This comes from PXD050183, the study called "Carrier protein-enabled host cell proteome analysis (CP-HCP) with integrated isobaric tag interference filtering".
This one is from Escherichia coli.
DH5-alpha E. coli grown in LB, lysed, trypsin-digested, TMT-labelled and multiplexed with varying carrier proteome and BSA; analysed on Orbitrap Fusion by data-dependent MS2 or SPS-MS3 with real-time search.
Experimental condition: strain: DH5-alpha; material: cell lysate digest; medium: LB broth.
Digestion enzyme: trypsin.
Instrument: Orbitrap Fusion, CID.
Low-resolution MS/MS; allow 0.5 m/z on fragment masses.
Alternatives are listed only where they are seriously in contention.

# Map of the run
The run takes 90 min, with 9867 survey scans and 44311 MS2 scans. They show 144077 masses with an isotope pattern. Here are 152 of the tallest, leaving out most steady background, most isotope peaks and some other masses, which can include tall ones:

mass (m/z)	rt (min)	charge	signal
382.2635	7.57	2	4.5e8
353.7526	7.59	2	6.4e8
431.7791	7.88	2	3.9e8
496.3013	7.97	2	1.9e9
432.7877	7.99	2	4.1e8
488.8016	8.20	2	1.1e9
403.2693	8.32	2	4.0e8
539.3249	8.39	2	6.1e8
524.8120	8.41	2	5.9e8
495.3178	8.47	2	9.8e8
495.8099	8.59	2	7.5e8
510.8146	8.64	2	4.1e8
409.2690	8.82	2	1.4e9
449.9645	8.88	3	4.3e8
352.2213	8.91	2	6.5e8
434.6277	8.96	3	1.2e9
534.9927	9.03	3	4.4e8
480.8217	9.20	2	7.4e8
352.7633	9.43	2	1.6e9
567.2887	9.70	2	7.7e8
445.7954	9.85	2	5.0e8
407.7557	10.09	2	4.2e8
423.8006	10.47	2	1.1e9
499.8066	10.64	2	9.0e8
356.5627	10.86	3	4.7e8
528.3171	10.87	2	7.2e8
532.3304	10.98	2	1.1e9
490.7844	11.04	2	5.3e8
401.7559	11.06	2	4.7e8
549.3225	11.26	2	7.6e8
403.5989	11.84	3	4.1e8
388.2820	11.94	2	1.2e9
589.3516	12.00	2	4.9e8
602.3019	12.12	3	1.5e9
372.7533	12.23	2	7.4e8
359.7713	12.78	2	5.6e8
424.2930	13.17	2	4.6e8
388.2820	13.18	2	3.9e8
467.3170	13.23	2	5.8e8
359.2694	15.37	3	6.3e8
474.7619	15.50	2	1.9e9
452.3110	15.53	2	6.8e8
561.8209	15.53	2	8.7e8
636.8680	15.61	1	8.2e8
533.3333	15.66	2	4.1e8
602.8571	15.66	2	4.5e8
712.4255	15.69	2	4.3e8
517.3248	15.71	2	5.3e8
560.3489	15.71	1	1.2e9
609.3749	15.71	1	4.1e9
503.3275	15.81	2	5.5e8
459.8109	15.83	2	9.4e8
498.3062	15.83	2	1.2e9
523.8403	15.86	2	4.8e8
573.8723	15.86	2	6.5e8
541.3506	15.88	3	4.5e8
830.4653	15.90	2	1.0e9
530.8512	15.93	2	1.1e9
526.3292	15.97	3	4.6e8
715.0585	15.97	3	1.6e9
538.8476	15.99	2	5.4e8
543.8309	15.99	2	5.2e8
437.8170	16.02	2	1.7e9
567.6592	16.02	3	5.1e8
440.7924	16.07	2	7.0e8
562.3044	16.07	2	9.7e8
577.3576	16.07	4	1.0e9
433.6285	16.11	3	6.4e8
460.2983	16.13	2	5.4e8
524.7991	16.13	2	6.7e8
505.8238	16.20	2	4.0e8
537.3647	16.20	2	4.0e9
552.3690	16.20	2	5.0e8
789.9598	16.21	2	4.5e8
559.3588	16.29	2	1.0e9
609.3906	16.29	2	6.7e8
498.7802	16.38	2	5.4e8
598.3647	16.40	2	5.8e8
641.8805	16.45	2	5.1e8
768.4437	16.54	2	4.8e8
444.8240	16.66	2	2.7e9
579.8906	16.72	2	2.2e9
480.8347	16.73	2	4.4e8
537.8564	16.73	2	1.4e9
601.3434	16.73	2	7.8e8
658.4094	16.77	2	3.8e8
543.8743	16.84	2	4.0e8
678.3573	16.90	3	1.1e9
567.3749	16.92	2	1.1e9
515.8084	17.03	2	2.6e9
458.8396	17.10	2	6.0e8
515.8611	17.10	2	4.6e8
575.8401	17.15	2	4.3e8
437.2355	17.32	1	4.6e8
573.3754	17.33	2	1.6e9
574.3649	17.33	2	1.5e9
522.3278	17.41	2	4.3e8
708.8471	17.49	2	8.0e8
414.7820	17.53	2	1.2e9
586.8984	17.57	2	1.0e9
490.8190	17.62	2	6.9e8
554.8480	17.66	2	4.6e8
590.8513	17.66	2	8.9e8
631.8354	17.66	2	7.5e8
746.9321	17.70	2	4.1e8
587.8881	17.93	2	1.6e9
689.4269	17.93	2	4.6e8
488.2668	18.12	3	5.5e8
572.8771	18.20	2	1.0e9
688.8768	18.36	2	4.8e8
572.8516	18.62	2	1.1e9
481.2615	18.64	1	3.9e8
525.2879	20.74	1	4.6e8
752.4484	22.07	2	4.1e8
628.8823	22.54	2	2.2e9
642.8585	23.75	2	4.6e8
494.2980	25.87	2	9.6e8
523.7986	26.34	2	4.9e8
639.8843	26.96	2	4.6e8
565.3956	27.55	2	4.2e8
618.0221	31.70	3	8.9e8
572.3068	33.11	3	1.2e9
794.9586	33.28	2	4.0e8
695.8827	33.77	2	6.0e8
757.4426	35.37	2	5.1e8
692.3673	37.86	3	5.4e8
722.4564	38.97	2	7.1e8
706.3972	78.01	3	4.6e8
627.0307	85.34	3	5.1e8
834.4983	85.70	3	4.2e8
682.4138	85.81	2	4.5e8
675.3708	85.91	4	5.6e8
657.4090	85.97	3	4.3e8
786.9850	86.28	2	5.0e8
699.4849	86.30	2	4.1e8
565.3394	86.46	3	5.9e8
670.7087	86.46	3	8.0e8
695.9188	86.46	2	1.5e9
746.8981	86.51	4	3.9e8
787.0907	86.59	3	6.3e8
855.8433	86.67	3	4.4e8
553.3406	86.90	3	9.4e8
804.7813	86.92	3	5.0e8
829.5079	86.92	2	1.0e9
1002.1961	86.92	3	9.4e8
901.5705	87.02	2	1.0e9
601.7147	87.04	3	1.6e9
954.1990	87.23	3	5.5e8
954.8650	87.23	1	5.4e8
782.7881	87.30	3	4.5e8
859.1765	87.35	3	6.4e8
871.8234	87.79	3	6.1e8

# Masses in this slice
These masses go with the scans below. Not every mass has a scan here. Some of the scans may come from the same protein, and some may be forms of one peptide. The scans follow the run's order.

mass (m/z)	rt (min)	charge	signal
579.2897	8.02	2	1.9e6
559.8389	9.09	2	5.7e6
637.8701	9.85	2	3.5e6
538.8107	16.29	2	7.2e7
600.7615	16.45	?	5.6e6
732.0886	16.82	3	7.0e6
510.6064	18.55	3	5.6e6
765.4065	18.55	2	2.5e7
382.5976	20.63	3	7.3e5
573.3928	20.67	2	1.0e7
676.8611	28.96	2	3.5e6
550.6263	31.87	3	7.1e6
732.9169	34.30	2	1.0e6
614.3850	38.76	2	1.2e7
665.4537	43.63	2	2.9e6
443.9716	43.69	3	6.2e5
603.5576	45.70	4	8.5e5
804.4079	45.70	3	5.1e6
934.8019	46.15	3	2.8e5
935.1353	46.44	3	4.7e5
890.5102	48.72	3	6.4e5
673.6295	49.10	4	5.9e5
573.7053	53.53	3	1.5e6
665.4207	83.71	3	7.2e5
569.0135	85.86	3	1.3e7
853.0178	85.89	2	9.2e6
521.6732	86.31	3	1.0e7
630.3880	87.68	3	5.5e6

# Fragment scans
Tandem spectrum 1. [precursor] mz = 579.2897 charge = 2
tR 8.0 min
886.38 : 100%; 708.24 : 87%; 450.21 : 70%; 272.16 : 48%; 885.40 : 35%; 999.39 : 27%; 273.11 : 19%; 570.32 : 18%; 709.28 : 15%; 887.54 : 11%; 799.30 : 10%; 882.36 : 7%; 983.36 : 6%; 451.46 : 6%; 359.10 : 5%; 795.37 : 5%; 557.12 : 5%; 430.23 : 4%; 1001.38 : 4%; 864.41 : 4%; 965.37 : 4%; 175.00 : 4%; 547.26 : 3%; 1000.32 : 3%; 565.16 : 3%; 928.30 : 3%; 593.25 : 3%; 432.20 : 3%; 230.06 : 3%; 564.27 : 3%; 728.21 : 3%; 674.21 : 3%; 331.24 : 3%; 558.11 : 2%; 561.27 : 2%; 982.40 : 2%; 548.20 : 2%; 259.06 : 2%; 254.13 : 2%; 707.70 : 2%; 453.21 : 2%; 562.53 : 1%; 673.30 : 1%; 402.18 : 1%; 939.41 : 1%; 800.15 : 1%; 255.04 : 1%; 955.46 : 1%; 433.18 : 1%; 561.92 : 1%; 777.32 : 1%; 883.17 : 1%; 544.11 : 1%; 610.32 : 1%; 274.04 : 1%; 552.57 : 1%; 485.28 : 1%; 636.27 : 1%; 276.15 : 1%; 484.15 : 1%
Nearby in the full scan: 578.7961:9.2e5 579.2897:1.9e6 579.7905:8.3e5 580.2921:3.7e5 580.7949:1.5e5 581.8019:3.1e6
Assigned peaks: y1 at 175.00; a1 at 331.24; b1 at 359.10; b2 at 430.23; y4-H2O at 432.20; y4 at 450.21; y5-H2O at 547.26; p-H2O(2+) at 570.32; b3 at 593.25; b4 at 708.24; b4+i at 709.28; y6 at 728.21; b5 at 795.37; y7 at 799.30; y7+i at 800.15; b6-H2O at 864.41; b6 at 882.36; b6+i at 883.17; b7-H2O at 965.37; b7 at 983.36
Peptide: [TMT6plex]-EAYDSSTR, confident

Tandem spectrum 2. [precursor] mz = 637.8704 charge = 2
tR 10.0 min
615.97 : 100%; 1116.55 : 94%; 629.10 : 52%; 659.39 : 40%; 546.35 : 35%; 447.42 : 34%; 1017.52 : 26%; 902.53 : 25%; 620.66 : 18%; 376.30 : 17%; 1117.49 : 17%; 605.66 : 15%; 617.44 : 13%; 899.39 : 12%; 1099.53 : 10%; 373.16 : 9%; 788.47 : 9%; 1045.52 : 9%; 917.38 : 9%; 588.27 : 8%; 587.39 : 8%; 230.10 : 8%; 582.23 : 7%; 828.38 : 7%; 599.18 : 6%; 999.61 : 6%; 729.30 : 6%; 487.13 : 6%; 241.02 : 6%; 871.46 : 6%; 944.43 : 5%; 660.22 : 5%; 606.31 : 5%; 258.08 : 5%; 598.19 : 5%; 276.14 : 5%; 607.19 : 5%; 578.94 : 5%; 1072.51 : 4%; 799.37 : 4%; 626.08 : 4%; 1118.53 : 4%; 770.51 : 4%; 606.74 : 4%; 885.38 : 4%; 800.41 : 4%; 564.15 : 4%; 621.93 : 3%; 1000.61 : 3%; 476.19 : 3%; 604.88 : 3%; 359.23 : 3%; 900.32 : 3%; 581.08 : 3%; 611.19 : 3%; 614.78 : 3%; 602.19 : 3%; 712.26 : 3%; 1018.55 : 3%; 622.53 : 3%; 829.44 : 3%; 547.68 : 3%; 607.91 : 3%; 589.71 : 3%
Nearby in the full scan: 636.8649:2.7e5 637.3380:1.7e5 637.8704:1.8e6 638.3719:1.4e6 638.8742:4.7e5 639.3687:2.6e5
Assigned peaks: a2 at 230.10; b2-NH3 at 241.02; b2 at 258.08; y1-NH3 at 359.23; b3 at 373.16; y1 at 376.30; y2 at 447.42; b4 at 487.13; y3 at 546.35; y8(2+) at 587.39; a5 at 588.27; b5-H2O at 598.19; b5-NH3 at 599.18; p-H2O(2+) at 629.10; y4 at 659.39; y4+i at 660.22; b6-NH3 at 712.26; b6 at 729.30; y5-H2O at 770.51; y5 at 788.47; b7 at 828.38; b7+i at 829.44; a8 at 871.46; b8 at 899.39; b8+i at 900.32; y6 at 902.53; y7-H2O at 999.61; y7 at 1017.52; y7+i at 1018.55
Peptide: TRDNEIVAK[TMT6plex], confident

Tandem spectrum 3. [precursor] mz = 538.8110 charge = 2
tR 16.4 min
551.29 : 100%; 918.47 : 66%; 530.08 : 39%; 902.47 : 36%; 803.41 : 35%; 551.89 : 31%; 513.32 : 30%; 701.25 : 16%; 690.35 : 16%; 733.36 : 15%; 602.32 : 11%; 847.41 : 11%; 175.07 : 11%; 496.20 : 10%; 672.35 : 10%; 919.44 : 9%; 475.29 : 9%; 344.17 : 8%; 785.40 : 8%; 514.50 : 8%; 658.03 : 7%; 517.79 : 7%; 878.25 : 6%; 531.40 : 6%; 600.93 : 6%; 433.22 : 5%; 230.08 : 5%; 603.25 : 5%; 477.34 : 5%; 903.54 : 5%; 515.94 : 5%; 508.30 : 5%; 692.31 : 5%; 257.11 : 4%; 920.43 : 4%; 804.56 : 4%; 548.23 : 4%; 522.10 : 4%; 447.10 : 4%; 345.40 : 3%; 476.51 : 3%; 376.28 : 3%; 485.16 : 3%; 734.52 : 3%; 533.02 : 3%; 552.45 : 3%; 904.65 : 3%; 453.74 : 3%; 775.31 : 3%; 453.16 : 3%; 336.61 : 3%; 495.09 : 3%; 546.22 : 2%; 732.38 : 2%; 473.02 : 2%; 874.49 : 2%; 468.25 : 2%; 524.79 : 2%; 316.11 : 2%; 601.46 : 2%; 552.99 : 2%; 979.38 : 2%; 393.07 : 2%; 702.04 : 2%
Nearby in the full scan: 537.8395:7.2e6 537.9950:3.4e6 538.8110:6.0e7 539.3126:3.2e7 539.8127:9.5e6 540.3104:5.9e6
Assigned peaks: y1 at 175.07; a1 at 316.11; b1 at 344.17; b2 at 475.29; p-H2O(2+) at 530.08; y5 at 531.40; b3 at 546.22; y6 at 602.32; b5-H2O at 672.35; b5 at 690.35; y7 at 733.36; y7+i at 734.52; b6-H2O at 785.40; b6 at 803.41; b6+i at 804.56; a7 at 874.49; b7 at 902.47; b7+i at 903.54
Peptide: [TMT6plex]-NMAGSLVR, confident

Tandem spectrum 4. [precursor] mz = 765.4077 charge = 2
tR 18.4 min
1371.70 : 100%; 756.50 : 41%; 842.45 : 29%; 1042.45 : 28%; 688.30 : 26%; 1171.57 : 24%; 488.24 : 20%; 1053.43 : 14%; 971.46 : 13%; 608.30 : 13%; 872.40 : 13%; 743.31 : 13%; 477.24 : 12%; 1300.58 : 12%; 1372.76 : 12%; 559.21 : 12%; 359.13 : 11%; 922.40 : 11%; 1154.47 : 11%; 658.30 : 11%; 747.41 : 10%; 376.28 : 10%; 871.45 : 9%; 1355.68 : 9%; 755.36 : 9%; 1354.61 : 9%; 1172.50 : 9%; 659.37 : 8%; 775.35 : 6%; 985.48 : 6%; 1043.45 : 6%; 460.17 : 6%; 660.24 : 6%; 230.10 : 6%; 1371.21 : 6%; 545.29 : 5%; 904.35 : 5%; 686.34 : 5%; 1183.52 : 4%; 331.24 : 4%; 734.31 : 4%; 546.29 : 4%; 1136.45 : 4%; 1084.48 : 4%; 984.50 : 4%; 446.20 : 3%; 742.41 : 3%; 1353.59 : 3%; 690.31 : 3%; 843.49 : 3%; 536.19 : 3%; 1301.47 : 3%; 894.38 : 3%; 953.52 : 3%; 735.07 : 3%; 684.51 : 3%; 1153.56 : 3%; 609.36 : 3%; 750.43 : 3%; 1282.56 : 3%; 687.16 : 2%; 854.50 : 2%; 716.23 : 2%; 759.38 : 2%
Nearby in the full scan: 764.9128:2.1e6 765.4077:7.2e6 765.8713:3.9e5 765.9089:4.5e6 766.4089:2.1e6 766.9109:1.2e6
Assigned peaks: a1 at 331.24; b1 at 359.13; y1 at 376.28; y2 at 477.24; b2 at 488.24; b3 at 559.21; y3 at 608.30; y3+i at 609.36; b4 at 688.30; y4 at 755.36; p-H2O(2+) at 756.50; b5 at 775.35; y5 at 842.45; y5+i at 843.49; a6 at 894.38; b6-H2O at 904.35; b6 at 922.40; y6-H2O at 953.52; y6 at 971.46; y7 at 1042.45; y7+i at 1043.45; b7 at 1053.43; b8-H2O at 1136.45; y8-H2O at 1153.56; b8 at 1154.47; y8 at 1171.57; y8+i at 1172.50
Peptide: [TMT6plex]-EEAESFMTK[TMT6plex], confident

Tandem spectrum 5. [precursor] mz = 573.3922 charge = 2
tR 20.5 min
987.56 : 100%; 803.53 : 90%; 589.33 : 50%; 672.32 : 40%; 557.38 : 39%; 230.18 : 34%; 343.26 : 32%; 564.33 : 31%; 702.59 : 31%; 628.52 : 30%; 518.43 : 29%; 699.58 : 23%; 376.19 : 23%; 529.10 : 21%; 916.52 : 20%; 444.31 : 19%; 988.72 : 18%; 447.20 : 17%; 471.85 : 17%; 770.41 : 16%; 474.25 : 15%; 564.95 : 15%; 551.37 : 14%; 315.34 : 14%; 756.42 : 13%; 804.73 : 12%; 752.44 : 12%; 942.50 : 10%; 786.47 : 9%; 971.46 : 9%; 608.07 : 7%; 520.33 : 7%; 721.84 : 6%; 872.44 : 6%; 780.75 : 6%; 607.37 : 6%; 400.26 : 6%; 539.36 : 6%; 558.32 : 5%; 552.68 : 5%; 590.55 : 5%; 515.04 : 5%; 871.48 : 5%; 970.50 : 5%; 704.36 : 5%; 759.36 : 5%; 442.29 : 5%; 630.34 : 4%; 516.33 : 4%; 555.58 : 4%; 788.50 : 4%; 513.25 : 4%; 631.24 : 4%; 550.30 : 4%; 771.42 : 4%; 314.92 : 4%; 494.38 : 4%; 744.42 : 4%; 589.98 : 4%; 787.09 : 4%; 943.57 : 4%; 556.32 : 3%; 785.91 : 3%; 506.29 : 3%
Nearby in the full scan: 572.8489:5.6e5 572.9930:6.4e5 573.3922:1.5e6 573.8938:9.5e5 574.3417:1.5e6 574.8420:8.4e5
Assigned peaks: a1 at 315.34; b1 at 343.26; y1 at 376.19; b2 at 444.31; y2 at 447.20; y3 at 518.43; b3-H2O at 539.36; b3 at 557.38; b3+i at 558.32; p-H2O(2+) at 564.33; y4 at 589.33; b4 at 628.52; b5 at 699.58; y5 at 702.59; b6-H2O at 752.44; b6 at 770.41; b6+i at 771.42; y6-NH3 at 786.47; y6 at 803.53; y6+i at 804.73
Peptide: [TMT6plex]-ITIAAAK[TMT6plex], confident

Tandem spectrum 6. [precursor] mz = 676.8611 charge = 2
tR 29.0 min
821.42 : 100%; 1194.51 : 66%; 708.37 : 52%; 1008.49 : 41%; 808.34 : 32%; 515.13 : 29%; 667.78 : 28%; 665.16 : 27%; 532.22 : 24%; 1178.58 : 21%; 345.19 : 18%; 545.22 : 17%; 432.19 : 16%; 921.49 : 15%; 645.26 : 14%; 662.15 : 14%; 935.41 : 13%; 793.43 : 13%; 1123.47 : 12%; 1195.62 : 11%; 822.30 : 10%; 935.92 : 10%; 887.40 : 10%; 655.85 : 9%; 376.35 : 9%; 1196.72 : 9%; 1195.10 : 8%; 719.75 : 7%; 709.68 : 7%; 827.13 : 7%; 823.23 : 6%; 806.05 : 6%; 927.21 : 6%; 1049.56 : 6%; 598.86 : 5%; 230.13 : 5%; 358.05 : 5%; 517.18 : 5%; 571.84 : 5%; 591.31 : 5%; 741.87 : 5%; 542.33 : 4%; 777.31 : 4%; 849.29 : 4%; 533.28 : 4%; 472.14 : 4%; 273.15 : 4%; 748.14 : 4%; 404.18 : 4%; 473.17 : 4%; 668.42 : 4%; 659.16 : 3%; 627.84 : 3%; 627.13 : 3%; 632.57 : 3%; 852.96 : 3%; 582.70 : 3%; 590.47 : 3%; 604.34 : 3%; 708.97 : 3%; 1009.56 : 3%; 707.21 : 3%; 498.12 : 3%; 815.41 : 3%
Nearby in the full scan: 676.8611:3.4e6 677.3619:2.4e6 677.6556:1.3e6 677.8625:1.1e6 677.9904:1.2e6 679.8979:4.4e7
Assigned peaks: b1 at 345.19; a2 at 404.18; b2 at 432.19; y4-NH3 at 515.13; y4 at 532.22; y4+i at 533.28; b3 at 545.22; y5 at 645.26; p-H2O(2+) at 667.78; b4 at 708.37; a5 at 793.43; y6 at 808.34; b5 at 821.42; b5+i at 822.30; y7 at 921.49; y8 at 1008.49; y8+i at 1009.56; b7 at 1049.56; b8 at 1178.58
Peptide: [TMT6plex]-DSIYIPMER, confident

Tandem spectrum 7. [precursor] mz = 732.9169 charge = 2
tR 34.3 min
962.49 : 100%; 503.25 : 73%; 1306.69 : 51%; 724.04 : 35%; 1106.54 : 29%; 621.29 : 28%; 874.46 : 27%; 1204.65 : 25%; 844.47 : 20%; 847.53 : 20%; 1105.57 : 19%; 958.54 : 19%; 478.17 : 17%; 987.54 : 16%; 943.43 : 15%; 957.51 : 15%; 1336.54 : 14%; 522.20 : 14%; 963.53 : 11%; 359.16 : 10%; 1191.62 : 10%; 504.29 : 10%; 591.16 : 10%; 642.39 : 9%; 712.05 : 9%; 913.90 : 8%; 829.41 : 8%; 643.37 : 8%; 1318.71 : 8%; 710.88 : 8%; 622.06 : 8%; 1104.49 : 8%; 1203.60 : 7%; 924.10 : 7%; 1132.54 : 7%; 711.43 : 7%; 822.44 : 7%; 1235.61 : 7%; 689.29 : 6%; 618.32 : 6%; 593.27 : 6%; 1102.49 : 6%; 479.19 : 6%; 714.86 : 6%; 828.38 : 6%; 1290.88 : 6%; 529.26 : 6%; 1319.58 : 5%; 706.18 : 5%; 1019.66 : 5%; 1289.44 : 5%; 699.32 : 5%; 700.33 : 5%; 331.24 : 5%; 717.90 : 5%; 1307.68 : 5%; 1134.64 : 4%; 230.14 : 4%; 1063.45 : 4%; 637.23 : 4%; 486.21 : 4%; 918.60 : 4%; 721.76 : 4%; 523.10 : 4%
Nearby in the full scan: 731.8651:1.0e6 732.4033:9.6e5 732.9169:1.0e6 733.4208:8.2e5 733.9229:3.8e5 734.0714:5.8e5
Assigned peaks: b1 at 359.16; y5-NH3 at 486.21; y5 at 503.25; b2 at 522.20; b2+i at 523.10; a3 at 593.27; y6 at 618.32; b3 at 621.29; p-H2O(2+) at 724.04; b5-H2O at 829.41; y8 at 844.47; b5 at 847.53; y9 at 943.43; b6 at 962.49; b6+i at 963.53; b7 at 1063.45; y10 at 1106.54; b8 at 1134.64; b9 at 1191.62
Peptide: [TMT6plex]-EYVLIDTAGVR, confident

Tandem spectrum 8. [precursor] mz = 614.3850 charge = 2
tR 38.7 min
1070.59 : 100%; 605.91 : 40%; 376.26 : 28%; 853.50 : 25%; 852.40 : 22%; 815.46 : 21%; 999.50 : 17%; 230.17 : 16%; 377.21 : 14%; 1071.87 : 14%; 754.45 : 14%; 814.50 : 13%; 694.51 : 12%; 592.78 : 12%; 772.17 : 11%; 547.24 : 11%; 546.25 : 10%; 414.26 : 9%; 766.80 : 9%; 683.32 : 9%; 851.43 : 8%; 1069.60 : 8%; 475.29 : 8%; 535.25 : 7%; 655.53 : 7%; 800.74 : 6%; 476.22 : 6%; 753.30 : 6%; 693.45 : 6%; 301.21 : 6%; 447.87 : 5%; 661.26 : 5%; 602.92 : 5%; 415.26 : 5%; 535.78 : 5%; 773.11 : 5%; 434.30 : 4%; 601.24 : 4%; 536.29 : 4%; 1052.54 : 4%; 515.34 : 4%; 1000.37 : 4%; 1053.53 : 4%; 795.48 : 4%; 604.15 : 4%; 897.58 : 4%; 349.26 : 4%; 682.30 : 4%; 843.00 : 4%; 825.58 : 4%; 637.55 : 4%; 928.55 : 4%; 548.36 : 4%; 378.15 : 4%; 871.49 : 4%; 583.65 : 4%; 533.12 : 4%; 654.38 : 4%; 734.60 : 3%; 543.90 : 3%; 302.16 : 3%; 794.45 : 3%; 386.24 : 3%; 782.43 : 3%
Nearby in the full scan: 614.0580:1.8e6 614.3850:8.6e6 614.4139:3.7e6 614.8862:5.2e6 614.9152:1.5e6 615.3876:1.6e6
Assigned peaks: a1 at 349.26; y1 at 376.26; b1 at 377.21; b1+i at 378.15; b2 at 434.30; y2 at 475.29; b3 at 535.25; y3 at 546.25; b4 at 682.30; y4 at 693.45; b5 at 753.30; y5 at 794.45; y6 at 851.43; b6 at 852.40
Peptide: [TMT6plex]-FGTFAVK[TMT6plex], confident

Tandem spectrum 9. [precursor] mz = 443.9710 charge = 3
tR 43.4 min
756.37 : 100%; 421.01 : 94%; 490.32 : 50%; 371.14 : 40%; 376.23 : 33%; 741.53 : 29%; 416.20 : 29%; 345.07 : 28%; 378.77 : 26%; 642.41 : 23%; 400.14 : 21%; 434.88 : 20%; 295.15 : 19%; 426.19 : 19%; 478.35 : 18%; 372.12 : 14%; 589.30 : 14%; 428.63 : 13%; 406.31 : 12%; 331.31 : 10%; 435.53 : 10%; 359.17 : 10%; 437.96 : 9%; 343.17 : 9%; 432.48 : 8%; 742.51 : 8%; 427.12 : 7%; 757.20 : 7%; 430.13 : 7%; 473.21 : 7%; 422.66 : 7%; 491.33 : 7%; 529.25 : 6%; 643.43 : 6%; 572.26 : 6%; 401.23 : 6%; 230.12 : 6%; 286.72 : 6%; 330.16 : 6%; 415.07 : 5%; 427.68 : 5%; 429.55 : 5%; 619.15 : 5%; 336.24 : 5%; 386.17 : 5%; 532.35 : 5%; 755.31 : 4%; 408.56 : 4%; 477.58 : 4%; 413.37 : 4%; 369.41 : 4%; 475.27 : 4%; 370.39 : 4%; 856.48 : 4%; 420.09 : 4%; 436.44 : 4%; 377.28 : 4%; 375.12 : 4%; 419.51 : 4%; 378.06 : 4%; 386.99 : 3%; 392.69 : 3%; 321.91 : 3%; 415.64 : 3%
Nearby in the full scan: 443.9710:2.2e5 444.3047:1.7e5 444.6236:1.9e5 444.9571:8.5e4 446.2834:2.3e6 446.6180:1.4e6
Assigned peaks: y3(2+) at 295.15; y4(2+) at 345.07; y1-NH3 at 359.17; b5(2+) at 371.14; y1 at 376.23; y1+i at 377.28; b6(2+) at 421.01; p-H2O(3+) at 437.96; y2 at 490.32; y2+i at 491.33; b3 at 529.25; y3 at 589.30; b4 at 642.41; b4+i at 643.43; b5 at 741.53; b5+i at 742.51
Peptide: [TMT6plex]-SLVIVVNK[TMT6plex], fairly confident

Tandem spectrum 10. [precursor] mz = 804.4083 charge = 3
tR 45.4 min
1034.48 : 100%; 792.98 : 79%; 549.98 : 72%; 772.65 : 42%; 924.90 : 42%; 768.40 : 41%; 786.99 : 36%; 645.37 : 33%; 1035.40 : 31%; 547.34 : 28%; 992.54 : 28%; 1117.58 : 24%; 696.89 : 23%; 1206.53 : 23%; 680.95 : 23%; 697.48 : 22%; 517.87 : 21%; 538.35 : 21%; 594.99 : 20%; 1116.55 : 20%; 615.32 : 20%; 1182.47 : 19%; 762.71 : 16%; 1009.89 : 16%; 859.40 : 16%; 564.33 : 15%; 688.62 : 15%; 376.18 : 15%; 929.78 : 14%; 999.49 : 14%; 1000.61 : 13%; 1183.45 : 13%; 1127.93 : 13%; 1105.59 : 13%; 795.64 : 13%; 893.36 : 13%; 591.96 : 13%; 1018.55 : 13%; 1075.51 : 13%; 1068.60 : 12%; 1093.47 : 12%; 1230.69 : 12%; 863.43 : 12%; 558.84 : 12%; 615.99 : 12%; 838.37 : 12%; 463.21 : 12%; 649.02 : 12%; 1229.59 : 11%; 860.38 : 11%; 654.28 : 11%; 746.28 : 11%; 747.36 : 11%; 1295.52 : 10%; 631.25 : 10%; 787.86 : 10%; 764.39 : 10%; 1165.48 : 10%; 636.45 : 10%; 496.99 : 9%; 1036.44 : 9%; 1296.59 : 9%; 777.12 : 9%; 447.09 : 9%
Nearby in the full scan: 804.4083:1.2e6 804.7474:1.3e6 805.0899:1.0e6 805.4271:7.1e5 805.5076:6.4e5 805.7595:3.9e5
Assigned peaks: y1 at 376.18; b2 at 447.09; y2 at 463.21; b9-H2O(2+) at 549.98; b9(2+) at 558.84; y3 at 564.33; y8(2+) at 591.96; b10(2+) at 615.32; b4 at 631.25; b5 at 746.28; y12(2+) at 777.12; y5 at 838.37; b6 at 859.40; b6+i at 860.38; b15(2+) at 924.90; b8-H2O at 999.49; b17(2+) at 1018.55; b9 at 1116.55; y8-NH3 at 1165.48; y8 at 1182.47; y8+i at 1183.45; b10 at 1229.59; y9 at 1295.52; y9+i at 1296.59
Peptide: [TMT6plex]-GC[Carbamidomethyl]AIDIGTVIDNDNC[Carbamidomethyl]TSK[TMT6plex], confident

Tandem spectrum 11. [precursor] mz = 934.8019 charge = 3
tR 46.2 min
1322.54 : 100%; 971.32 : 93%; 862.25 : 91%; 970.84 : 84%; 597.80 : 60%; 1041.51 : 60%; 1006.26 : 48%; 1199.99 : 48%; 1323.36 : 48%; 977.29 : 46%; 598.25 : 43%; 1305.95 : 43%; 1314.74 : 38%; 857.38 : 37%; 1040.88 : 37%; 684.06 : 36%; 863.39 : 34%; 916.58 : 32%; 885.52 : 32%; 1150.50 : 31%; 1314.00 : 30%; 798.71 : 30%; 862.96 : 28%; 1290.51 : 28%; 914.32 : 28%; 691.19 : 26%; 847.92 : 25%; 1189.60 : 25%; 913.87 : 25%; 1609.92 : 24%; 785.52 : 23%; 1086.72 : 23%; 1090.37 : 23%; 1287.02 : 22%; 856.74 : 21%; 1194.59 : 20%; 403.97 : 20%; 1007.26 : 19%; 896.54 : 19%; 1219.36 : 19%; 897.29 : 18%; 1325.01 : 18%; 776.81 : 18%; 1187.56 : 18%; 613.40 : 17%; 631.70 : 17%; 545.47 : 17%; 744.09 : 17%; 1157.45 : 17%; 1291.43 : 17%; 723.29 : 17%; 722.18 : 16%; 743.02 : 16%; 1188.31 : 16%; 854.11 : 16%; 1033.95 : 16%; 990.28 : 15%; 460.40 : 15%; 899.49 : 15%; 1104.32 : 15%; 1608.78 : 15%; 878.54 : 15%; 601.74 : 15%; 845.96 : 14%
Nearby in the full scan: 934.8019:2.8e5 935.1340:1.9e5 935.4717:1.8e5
Assigned peaks: y3 at 403.97; b6(2+) at 597.80; b4 at 722.18; b11-H2O(2+) at 847.92; b11(2+) at 857.38; y7 at 862.25; b12(2+) at 913.87; b13(2+) at 971.32; y8 at 977.29; b14(2+) at 1006.26; y16(2+) at 1041.51; b15(2+) at 1086.72; y9 at 1090.37; b16(2+) at 1150.50; y10 at 1189.60; b6 at 1194.59; b17(2+) at 1199.99; y11 at 1290.51; y11+i at 1291.43; b19(2+) at 1314.74; y14 at 1608.78
Peptide: [TMT6plex]-TEFDK[TMT6plex]DNGFTVLDAC[Carbamidomethyl]QVNDR, confident

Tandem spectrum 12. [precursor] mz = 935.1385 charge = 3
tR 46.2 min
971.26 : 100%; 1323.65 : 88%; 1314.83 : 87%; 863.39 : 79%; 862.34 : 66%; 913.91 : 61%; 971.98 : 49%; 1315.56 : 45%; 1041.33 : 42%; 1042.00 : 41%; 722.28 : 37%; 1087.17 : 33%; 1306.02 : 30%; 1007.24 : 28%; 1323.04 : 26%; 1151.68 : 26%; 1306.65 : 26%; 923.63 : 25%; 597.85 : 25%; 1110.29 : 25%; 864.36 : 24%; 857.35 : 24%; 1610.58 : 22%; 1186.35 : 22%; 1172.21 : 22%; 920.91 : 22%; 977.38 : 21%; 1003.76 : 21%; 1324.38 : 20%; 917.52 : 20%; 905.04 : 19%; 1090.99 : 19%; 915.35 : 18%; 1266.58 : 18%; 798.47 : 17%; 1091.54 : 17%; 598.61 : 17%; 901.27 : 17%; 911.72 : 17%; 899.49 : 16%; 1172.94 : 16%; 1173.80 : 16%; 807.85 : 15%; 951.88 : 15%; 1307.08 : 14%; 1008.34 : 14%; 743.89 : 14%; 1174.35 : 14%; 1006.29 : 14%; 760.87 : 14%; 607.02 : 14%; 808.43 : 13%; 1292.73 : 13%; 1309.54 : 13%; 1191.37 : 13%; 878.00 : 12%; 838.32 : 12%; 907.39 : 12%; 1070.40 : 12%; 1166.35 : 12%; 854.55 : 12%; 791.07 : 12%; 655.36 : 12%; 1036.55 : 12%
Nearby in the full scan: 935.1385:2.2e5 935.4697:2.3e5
Relative to scan 11, the neutral mass is about 1.01 Da heavier. The peaks in common include scan 11's b11(2+), b12(2+), b13(2+), b15(2+), b19(2+), y7, y8 and y16(2+).
Assigned peaks: b6(2+) at 597.85; b7(2+) at 655.36; b4 at 722.28; b10(2+) at 807.85; b11(2+) at 857.35; y7 at 862.34; b12-H2O(2+) at 905.04; b12(2+) at 913.91; b13(2+) at 971.26; y8 at 977.38; b14(2+) at 1007.24; y16(2+) at 1041.33; b15(2+) at 1087.17; y18(2+) at 1172.94; b7-NH3 at 1292.73; b7 at 1309.54; b19(2+) at 1314.83
Peptide: [TMT6plex]-TEFDK[TMT6plex]DN[Deamidated]GFTVLDAC[Carbamidomethyl]QVNDR, fairly confident

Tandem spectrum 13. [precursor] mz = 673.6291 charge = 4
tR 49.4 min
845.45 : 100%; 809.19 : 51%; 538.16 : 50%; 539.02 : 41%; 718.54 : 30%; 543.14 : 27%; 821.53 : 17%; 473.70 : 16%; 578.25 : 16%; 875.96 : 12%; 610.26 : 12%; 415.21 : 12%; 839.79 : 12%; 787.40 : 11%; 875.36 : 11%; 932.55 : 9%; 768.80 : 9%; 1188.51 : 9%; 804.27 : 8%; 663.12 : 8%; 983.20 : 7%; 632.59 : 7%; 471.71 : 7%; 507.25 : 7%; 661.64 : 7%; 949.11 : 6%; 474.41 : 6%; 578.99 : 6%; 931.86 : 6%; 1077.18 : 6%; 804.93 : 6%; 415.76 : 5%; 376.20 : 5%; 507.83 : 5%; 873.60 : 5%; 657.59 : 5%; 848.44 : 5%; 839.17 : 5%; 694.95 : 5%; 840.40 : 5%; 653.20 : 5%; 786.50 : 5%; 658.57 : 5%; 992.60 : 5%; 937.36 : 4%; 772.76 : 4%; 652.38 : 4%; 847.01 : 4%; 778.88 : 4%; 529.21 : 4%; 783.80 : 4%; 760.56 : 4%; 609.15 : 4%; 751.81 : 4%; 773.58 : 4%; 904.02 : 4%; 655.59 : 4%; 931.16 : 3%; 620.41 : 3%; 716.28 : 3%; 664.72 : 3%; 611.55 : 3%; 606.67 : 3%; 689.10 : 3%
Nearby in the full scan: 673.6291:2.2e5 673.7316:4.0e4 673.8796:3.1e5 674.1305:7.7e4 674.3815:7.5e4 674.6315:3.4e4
Assigned peaks: -
Peptide: no reliable match

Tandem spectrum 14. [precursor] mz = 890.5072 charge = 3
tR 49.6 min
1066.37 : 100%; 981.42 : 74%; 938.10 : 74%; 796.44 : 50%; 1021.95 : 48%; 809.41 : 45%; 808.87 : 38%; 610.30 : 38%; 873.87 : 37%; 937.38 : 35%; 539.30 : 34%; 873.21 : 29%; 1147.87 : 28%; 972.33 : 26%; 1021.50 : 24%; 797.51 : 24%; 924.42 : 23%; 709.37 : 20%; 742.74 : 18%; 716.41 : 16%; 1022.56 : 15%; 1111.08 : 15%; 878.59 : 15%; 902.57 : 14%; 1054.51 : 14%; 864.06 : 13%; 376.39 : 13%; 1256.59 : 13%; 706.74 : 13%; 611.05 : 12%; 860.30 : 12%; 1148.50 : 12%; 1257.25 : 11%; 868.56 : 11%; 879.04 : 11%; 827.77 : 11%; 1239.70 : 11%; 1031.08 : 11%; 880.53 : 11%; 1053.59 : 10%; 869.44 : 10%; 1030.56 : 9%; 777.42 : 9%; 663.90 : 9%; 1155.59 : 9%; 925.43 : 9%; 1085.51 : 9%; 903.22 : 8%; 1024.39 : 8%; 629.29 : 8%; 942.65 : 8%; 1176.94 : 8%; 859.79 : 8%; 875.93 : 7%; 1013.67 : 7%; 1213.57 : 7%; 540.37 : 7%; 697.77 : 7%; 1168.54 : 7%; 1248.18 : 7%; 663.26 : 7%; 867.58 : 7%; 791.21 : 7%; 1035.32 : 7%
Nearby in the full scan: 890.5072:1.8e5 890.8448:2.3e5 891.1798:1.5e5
Assigned peaks: y2 at 539.30; y2+i at 540.37; y3 at 610.30; y11(2+) at 663.90; y4 at 709.37; b10(2+) at 716.41; y5 at 796.44; y5+i at 797.51; b12(2+) at 809.41; y6 at 867.58; b13(2+) at 873.87; y7 at 924.42; y7+i at 925.43; b15(2+) at 937.38; b4 at 942.65; b16(2+) at 981.42; b5 at 1013.67; b17-H2O(2+) at 1021.50; b17(2+) at 1030.56; y8 at 1053.59; b18(2+) at 1066.37; b19(2+) at 1147.87; y9 at 1168.54; b8-NH3 or y10 at 1239.70; b8 at 1256.59
Peptide: [TMT6plex]-LK[TMT6plex]ELAAATSSADEGASVAYK[TMT6plex], confident

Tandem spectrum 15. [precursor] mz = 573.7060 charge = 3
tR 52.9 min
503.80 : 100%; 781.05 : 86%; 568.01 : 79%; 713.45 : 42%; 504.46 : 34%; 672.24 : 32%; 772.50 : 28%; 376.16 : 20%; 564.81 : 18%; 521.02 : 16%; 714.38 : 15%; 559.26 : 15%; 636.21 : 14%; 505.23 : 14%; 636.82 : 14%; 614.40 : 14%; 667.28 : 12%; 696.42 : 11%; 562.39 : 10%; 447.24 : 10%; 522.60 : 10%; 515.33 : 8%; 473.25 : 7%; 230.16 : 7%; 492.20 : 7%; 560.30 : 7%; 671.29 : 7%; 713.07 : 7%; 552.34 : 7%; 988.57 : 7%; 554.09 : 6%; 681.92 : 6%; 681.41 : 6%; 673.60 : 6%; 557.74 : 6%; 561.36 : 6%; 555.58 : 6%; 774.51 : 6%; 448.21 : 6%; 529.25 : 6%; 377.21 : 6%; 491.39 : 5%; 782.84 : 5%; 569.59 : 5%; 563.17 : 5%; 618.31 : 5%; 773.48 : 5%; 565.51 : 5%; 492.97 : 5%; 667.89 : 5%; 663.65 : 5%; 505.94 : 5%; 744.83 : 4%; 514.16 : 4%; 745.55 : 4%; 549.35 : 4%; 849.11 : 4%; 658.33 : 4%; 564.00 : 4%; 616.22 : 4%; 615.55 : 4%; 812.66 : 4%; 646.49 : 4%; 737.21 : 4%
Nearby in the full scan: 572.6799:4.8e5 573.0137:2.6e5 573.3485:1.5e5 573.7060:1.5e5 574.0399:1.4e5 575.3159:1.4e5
Assigned peaks: y1 at 376.16; y1+i at 377.21; y2 at 447.24; b6(2+) at 473.25; b7-H2O(2+) at 521.02; y8-H2O(2+) at 559.26; p-H2O(3+) at 568.01; b9(2+) at 636.82; y10(2+) at 667.28; b10(2+) at 672.24; y5 at 774.51
Peptide: [TMT6plex]-RVVEPLITLAK[TMT6plex] plus a sodium ion in place of a proton (+21.982 Da), site not determined, fairly confident

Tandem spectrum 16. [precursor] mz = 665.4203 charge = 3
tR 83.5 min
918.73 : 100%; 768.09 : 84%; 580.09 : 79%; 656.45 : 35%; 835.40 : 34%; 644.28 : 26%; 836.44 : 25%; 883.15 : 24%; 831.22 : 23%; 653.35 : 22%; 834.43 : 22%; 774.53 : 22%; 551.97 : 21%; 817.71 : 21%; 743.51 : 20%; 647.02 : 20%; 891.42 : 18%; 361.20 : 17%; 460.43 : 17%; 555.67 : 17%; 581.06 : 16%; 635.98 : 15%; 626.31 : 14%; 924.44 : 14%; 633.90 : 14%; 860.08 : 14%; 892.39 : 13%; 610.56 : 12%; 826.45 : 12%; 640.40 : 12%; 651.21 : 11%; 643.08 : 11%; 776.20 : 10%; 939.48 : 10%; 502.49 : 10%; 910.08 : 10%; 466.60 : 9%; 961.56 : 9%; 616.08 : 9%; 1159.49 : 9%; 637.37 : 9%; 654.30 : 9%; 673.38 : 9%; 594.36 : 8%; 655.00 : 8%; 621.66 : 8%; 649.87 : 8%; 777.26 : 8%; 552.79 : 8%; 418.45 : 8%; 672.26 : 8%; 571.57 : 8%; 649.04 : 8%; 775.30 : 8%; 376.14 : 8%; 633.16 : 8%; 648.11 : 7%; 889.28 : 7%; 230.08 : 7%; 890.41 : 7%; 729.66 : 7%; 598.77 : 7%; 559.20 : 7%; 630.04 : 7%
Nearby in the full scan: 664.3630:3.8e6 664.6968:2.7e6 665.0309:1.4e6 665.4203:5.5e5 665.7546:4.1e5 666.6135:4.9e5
Assigned peaks: b1 at 361.20; y1 at 376.14; b2 at 460.43; b10(2+) at 626.31; b4 at 656.45; y5 at 743.51; y13(2+) at 768.09; y14(2+) at 817.71; b6 at 826.45
Peptide: [TMT6plex]-MVPVVALVGRPNVGK[TMT6plex], confident

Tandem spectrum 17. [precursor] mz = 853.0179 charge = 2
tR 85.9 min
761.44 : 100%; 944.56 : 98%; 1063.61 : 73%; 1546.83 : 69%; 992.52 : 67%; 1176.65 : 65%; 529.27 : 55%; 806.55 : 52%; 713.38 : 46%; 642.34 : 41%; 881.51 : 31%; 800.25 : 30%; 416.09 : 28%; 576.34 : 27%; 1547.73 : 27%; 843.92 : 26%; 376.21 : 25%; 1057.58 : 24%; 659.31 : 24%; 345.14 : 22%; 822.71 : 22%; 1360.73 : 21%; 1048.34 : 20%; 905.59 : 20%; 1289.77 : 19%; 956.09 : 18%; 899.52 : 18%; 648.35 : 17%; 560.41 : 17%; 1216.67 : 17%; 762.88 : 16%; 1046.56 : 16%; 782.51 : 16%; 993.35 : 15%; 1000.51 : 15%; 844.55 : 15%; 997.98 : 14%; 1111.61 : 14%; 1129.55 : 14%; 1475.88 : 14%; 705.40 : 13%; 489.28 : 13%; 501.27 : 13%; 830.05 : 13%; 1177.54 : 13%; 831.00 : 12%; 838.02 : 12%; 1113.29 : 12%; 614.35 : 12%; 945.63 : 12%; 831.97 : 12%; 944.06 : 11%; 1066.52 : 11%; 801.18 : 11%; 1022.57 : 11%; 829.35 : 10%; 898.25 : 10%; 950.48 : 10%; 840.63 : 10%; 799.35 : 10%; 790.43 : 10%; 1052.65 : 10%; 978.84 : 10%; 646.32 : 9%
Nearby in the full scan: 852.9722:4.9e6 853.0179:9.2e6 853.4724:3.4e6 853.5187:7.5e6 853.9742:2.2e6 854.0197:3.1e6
Assigned peaks: b1 at 345.14; y1 at 376.21; b2 at 416.09; y2 at 489.28; a3 at 501.27; b3 at 529.27; y3 at 576.34; a4 at 614.35; b4 at 642.34; y4 at 705.40; b5 at 713.38; b6-H2O at 782.51; y5 at 806.55; p-H2O(2+) at 843.92; b7-H2O at 881.51; b7 at 899.52; y6 at 905.59; y7 at 992.52; y7+i at 993.35; b8 at 1000.51; y8-NH3 at 1046.56; y8 at 1063.61; b9-H2O at 1111.61; b9 at 1129.55; y9 at 1176.65; y9+i at 1177.54; b10 at 1216.67; y10 at 1289.77; y11 at 1360.73
Peptide: [TMT6plex]-DAIIASVTESLK[TMT6plex], confident

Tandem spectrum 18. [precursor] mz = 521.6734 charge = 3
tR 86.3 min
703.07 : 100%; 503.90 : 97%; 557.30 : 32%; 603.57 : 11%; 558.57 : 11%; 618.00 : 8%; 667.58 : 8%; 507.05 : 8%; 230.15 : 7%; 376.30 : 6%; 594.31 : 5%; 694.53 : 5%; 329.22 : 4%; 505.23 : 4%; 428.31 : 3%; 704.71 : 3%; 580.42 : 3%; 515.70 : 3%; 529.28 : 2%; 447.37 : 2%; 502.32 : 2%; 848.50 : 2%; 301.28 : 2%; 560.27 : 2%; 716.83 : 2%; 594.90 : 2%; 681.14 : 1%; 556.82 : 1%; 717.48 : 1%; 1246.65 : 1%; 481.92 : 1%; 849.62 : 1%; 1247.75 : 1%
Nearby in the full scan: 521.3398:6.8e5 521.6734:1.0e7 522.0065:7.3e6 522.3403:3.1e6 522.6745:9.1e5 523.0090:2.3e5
Assigned peaks: -
Peptide: unidentified

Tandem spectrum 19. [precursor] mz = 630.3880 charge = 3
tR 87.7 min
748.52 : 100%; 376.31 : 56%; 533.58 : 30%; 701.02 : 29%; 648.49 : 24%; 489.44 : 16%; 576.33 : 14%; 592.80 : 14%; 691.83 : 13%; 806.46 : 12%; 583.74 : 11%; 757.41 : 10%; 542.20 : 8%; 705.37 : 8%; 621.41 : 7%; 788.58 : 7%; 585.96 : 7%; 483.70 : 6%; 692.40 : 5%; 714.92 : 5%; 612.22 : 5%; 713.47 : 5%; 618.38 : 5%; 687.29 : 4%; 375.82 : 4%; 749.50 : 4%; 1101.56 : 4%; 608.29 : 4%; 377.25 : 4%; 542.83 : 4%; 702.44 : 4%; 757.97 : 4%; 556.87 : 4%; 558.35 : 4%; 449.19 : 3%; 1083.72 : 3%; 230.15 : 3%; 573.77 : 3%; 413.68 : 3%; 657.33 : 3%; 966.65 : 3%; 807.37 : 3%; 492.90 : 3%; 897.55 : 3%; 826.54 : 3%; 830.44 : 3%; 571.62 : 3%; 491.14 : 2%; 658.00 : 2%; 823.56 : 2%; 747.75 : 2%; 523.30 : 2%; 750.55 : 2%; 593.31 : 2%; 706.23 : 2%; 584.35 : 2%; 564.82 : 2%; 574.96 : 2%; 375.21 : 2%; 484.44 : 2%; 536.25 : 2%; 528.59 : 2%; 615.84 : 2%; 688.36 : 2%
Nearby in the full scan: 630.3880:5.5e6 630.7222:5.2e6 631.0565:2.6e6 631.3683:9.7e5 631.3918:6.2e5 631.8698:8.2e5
Relative to scan 17, the neutral mass is about 184.12 Da heavier. The peaks in common include that scan's y1, y2, y3, y4 and y5. Moved by the same mass: scan 17's b3 to 713.47 (b5 here), b4 to 826.54 (b6 here), b5 to 897.55 (b7 here), b7 to 1083.72 (b9 here).
Assigned peaks: y1 at 376.31; y1+i at 377.25; y2 at 489.44; b8(2+) at 492.90; b9-H2O(2+) at 533.58; y3-H2O at 558.35; y3 at 576.33; b10-H2O(2+) at 583.74; b10(2+) at 592.80; b11-H2O(2+) at 648.49; b11(2+) at 657.33; b12-H2O(2+) at 691.83; b12(2+) at 701.02; y4 at 705.37; y4+i at 706.23; b5 at 713.47; b13-H2O(2+) at 748.52; b13(2+) at 757.41; y5 at 806.46; y5+i at 807.37; b6 at 826.54; b7 at 897.55; b9 at 1083.72
Peptide: [TMT6plex]-ALDAIIASVTESLK[TMT6plex], confident

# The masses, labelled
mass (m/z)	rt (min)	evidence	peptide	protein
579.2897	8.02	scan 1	[TMT6plex]-EAYDSSTR	der
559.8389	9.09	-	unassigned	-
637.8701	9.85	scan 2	TRDNEIVAK[TMT6plex]	rplQ
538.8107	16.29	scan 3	[TMT6plex]-NMAGSLVR	rplQ
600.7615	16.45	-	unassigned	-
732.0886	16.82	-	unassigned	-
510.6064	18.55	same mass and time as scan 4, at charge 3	[TMT6plex]-EEAESFMTK[TMT6plex]	yiiS
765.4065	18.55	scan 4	[TMT6plex]-EEAESFMTK[TMT6plex]	yiiS
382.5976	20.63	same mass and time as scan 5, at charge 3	[TMT6plex]-ITIAAAK[TMT6plex]	hupB
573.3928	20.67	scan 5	[TMT6plex]-ITIAAAK[TMT6plex]	hupB
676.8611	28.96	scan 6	[TMT6plex]-DSIYIPMER	der
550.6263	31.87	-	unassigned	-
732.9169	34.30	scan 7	[TMT6plex]-EYVLIDTAGVR	der
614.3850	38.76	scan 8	[TMT6plex]-FGTFAVK[TMT6plex]	hupB
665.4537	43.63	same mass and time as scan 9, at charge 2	[TMT6plex]-SLVIVVNK[TMT6plex]	der
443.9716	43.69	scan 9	[TMT6plex]-SLVIVVNK[TMT6plex]	der
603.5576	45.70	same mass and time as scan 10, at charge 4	[TMT6plex]-GC[Carbamidomethyl]AIDIGTVIDNDNC[Carbamidomethyl]TSK[TMT6plex]	yiiS
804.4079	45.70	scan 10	[TMT6plex]-GC[Carbamidomethyl]AIDIGTVIDNDNC[Carbamidomethyl]TSK[TMT6plex]	yiiS
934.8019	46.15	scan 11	[TMT6plex]-TEFDK[TMT6plex]DNGFTVLDAC[Carbamidomethyl]QVNDR	speB
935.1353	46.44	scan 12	[TMT6plex]-TEFDK[TMT6plex]DN[Deamidated]GFTVLDAC[Carbamidomethyl]QVNDR	speB
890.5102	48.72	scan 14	[TMT6plex]-LK[TMT6plex]ELAAATSSADEGASVAYK[TMT6plex]	yiiS
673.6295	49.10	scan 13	unassigned	-
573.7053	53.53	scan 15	[TMT6plex]-RVVEPLITLAK[TMT6plex] with a sodium ion in place of a proton (+21.982 Da) (unlocalised)	rplQ
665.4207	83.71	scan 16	[TMT6plex]-MVPVVALVGRPNVGK[TMT6plex]	der
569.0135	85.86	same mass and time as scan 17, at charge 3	[TMT6plex]-DAIIASVTESLK[TMT6plex]	hupB
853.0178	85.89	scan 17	[TMT6plex]-DAIIASVTESLK[TMT6plex]	hupB
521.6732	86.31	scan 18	unassigned	-
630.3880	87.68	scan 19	[TMT6plex]-ALDAIIASVTESLK[TMT6plex]	hupB

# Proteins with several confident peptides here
- Scans 1, 6, 7, 9 and 16: 5 peptides of GTPase Der (der, P0A6P6). These scans cover residues 1-15, 239-247, 251-261, 315-322 and 370-377 of its 490 residues.
- Scans 2, 3 and 15: 3 peptides of Large ribosomal subunit protein bL17 (rplQ, P0AG46). These scans cover residues 23-30, 46-56 and 70-78 of its 127 residues.
- Scans 4, 10 and 14: 3 peptides of UPF0381 protein YiiS (yiiS, P32162). These scans cover residues 12-29 and 38-66 of its 99 residues.
- Scans 5, 8, 17 and 19: 4 peptides of DNA-binding protein HU-beta (hupB, P0ACF6). These scans cover residues 24-37, 47-53 and 69-75 of its 90 residues.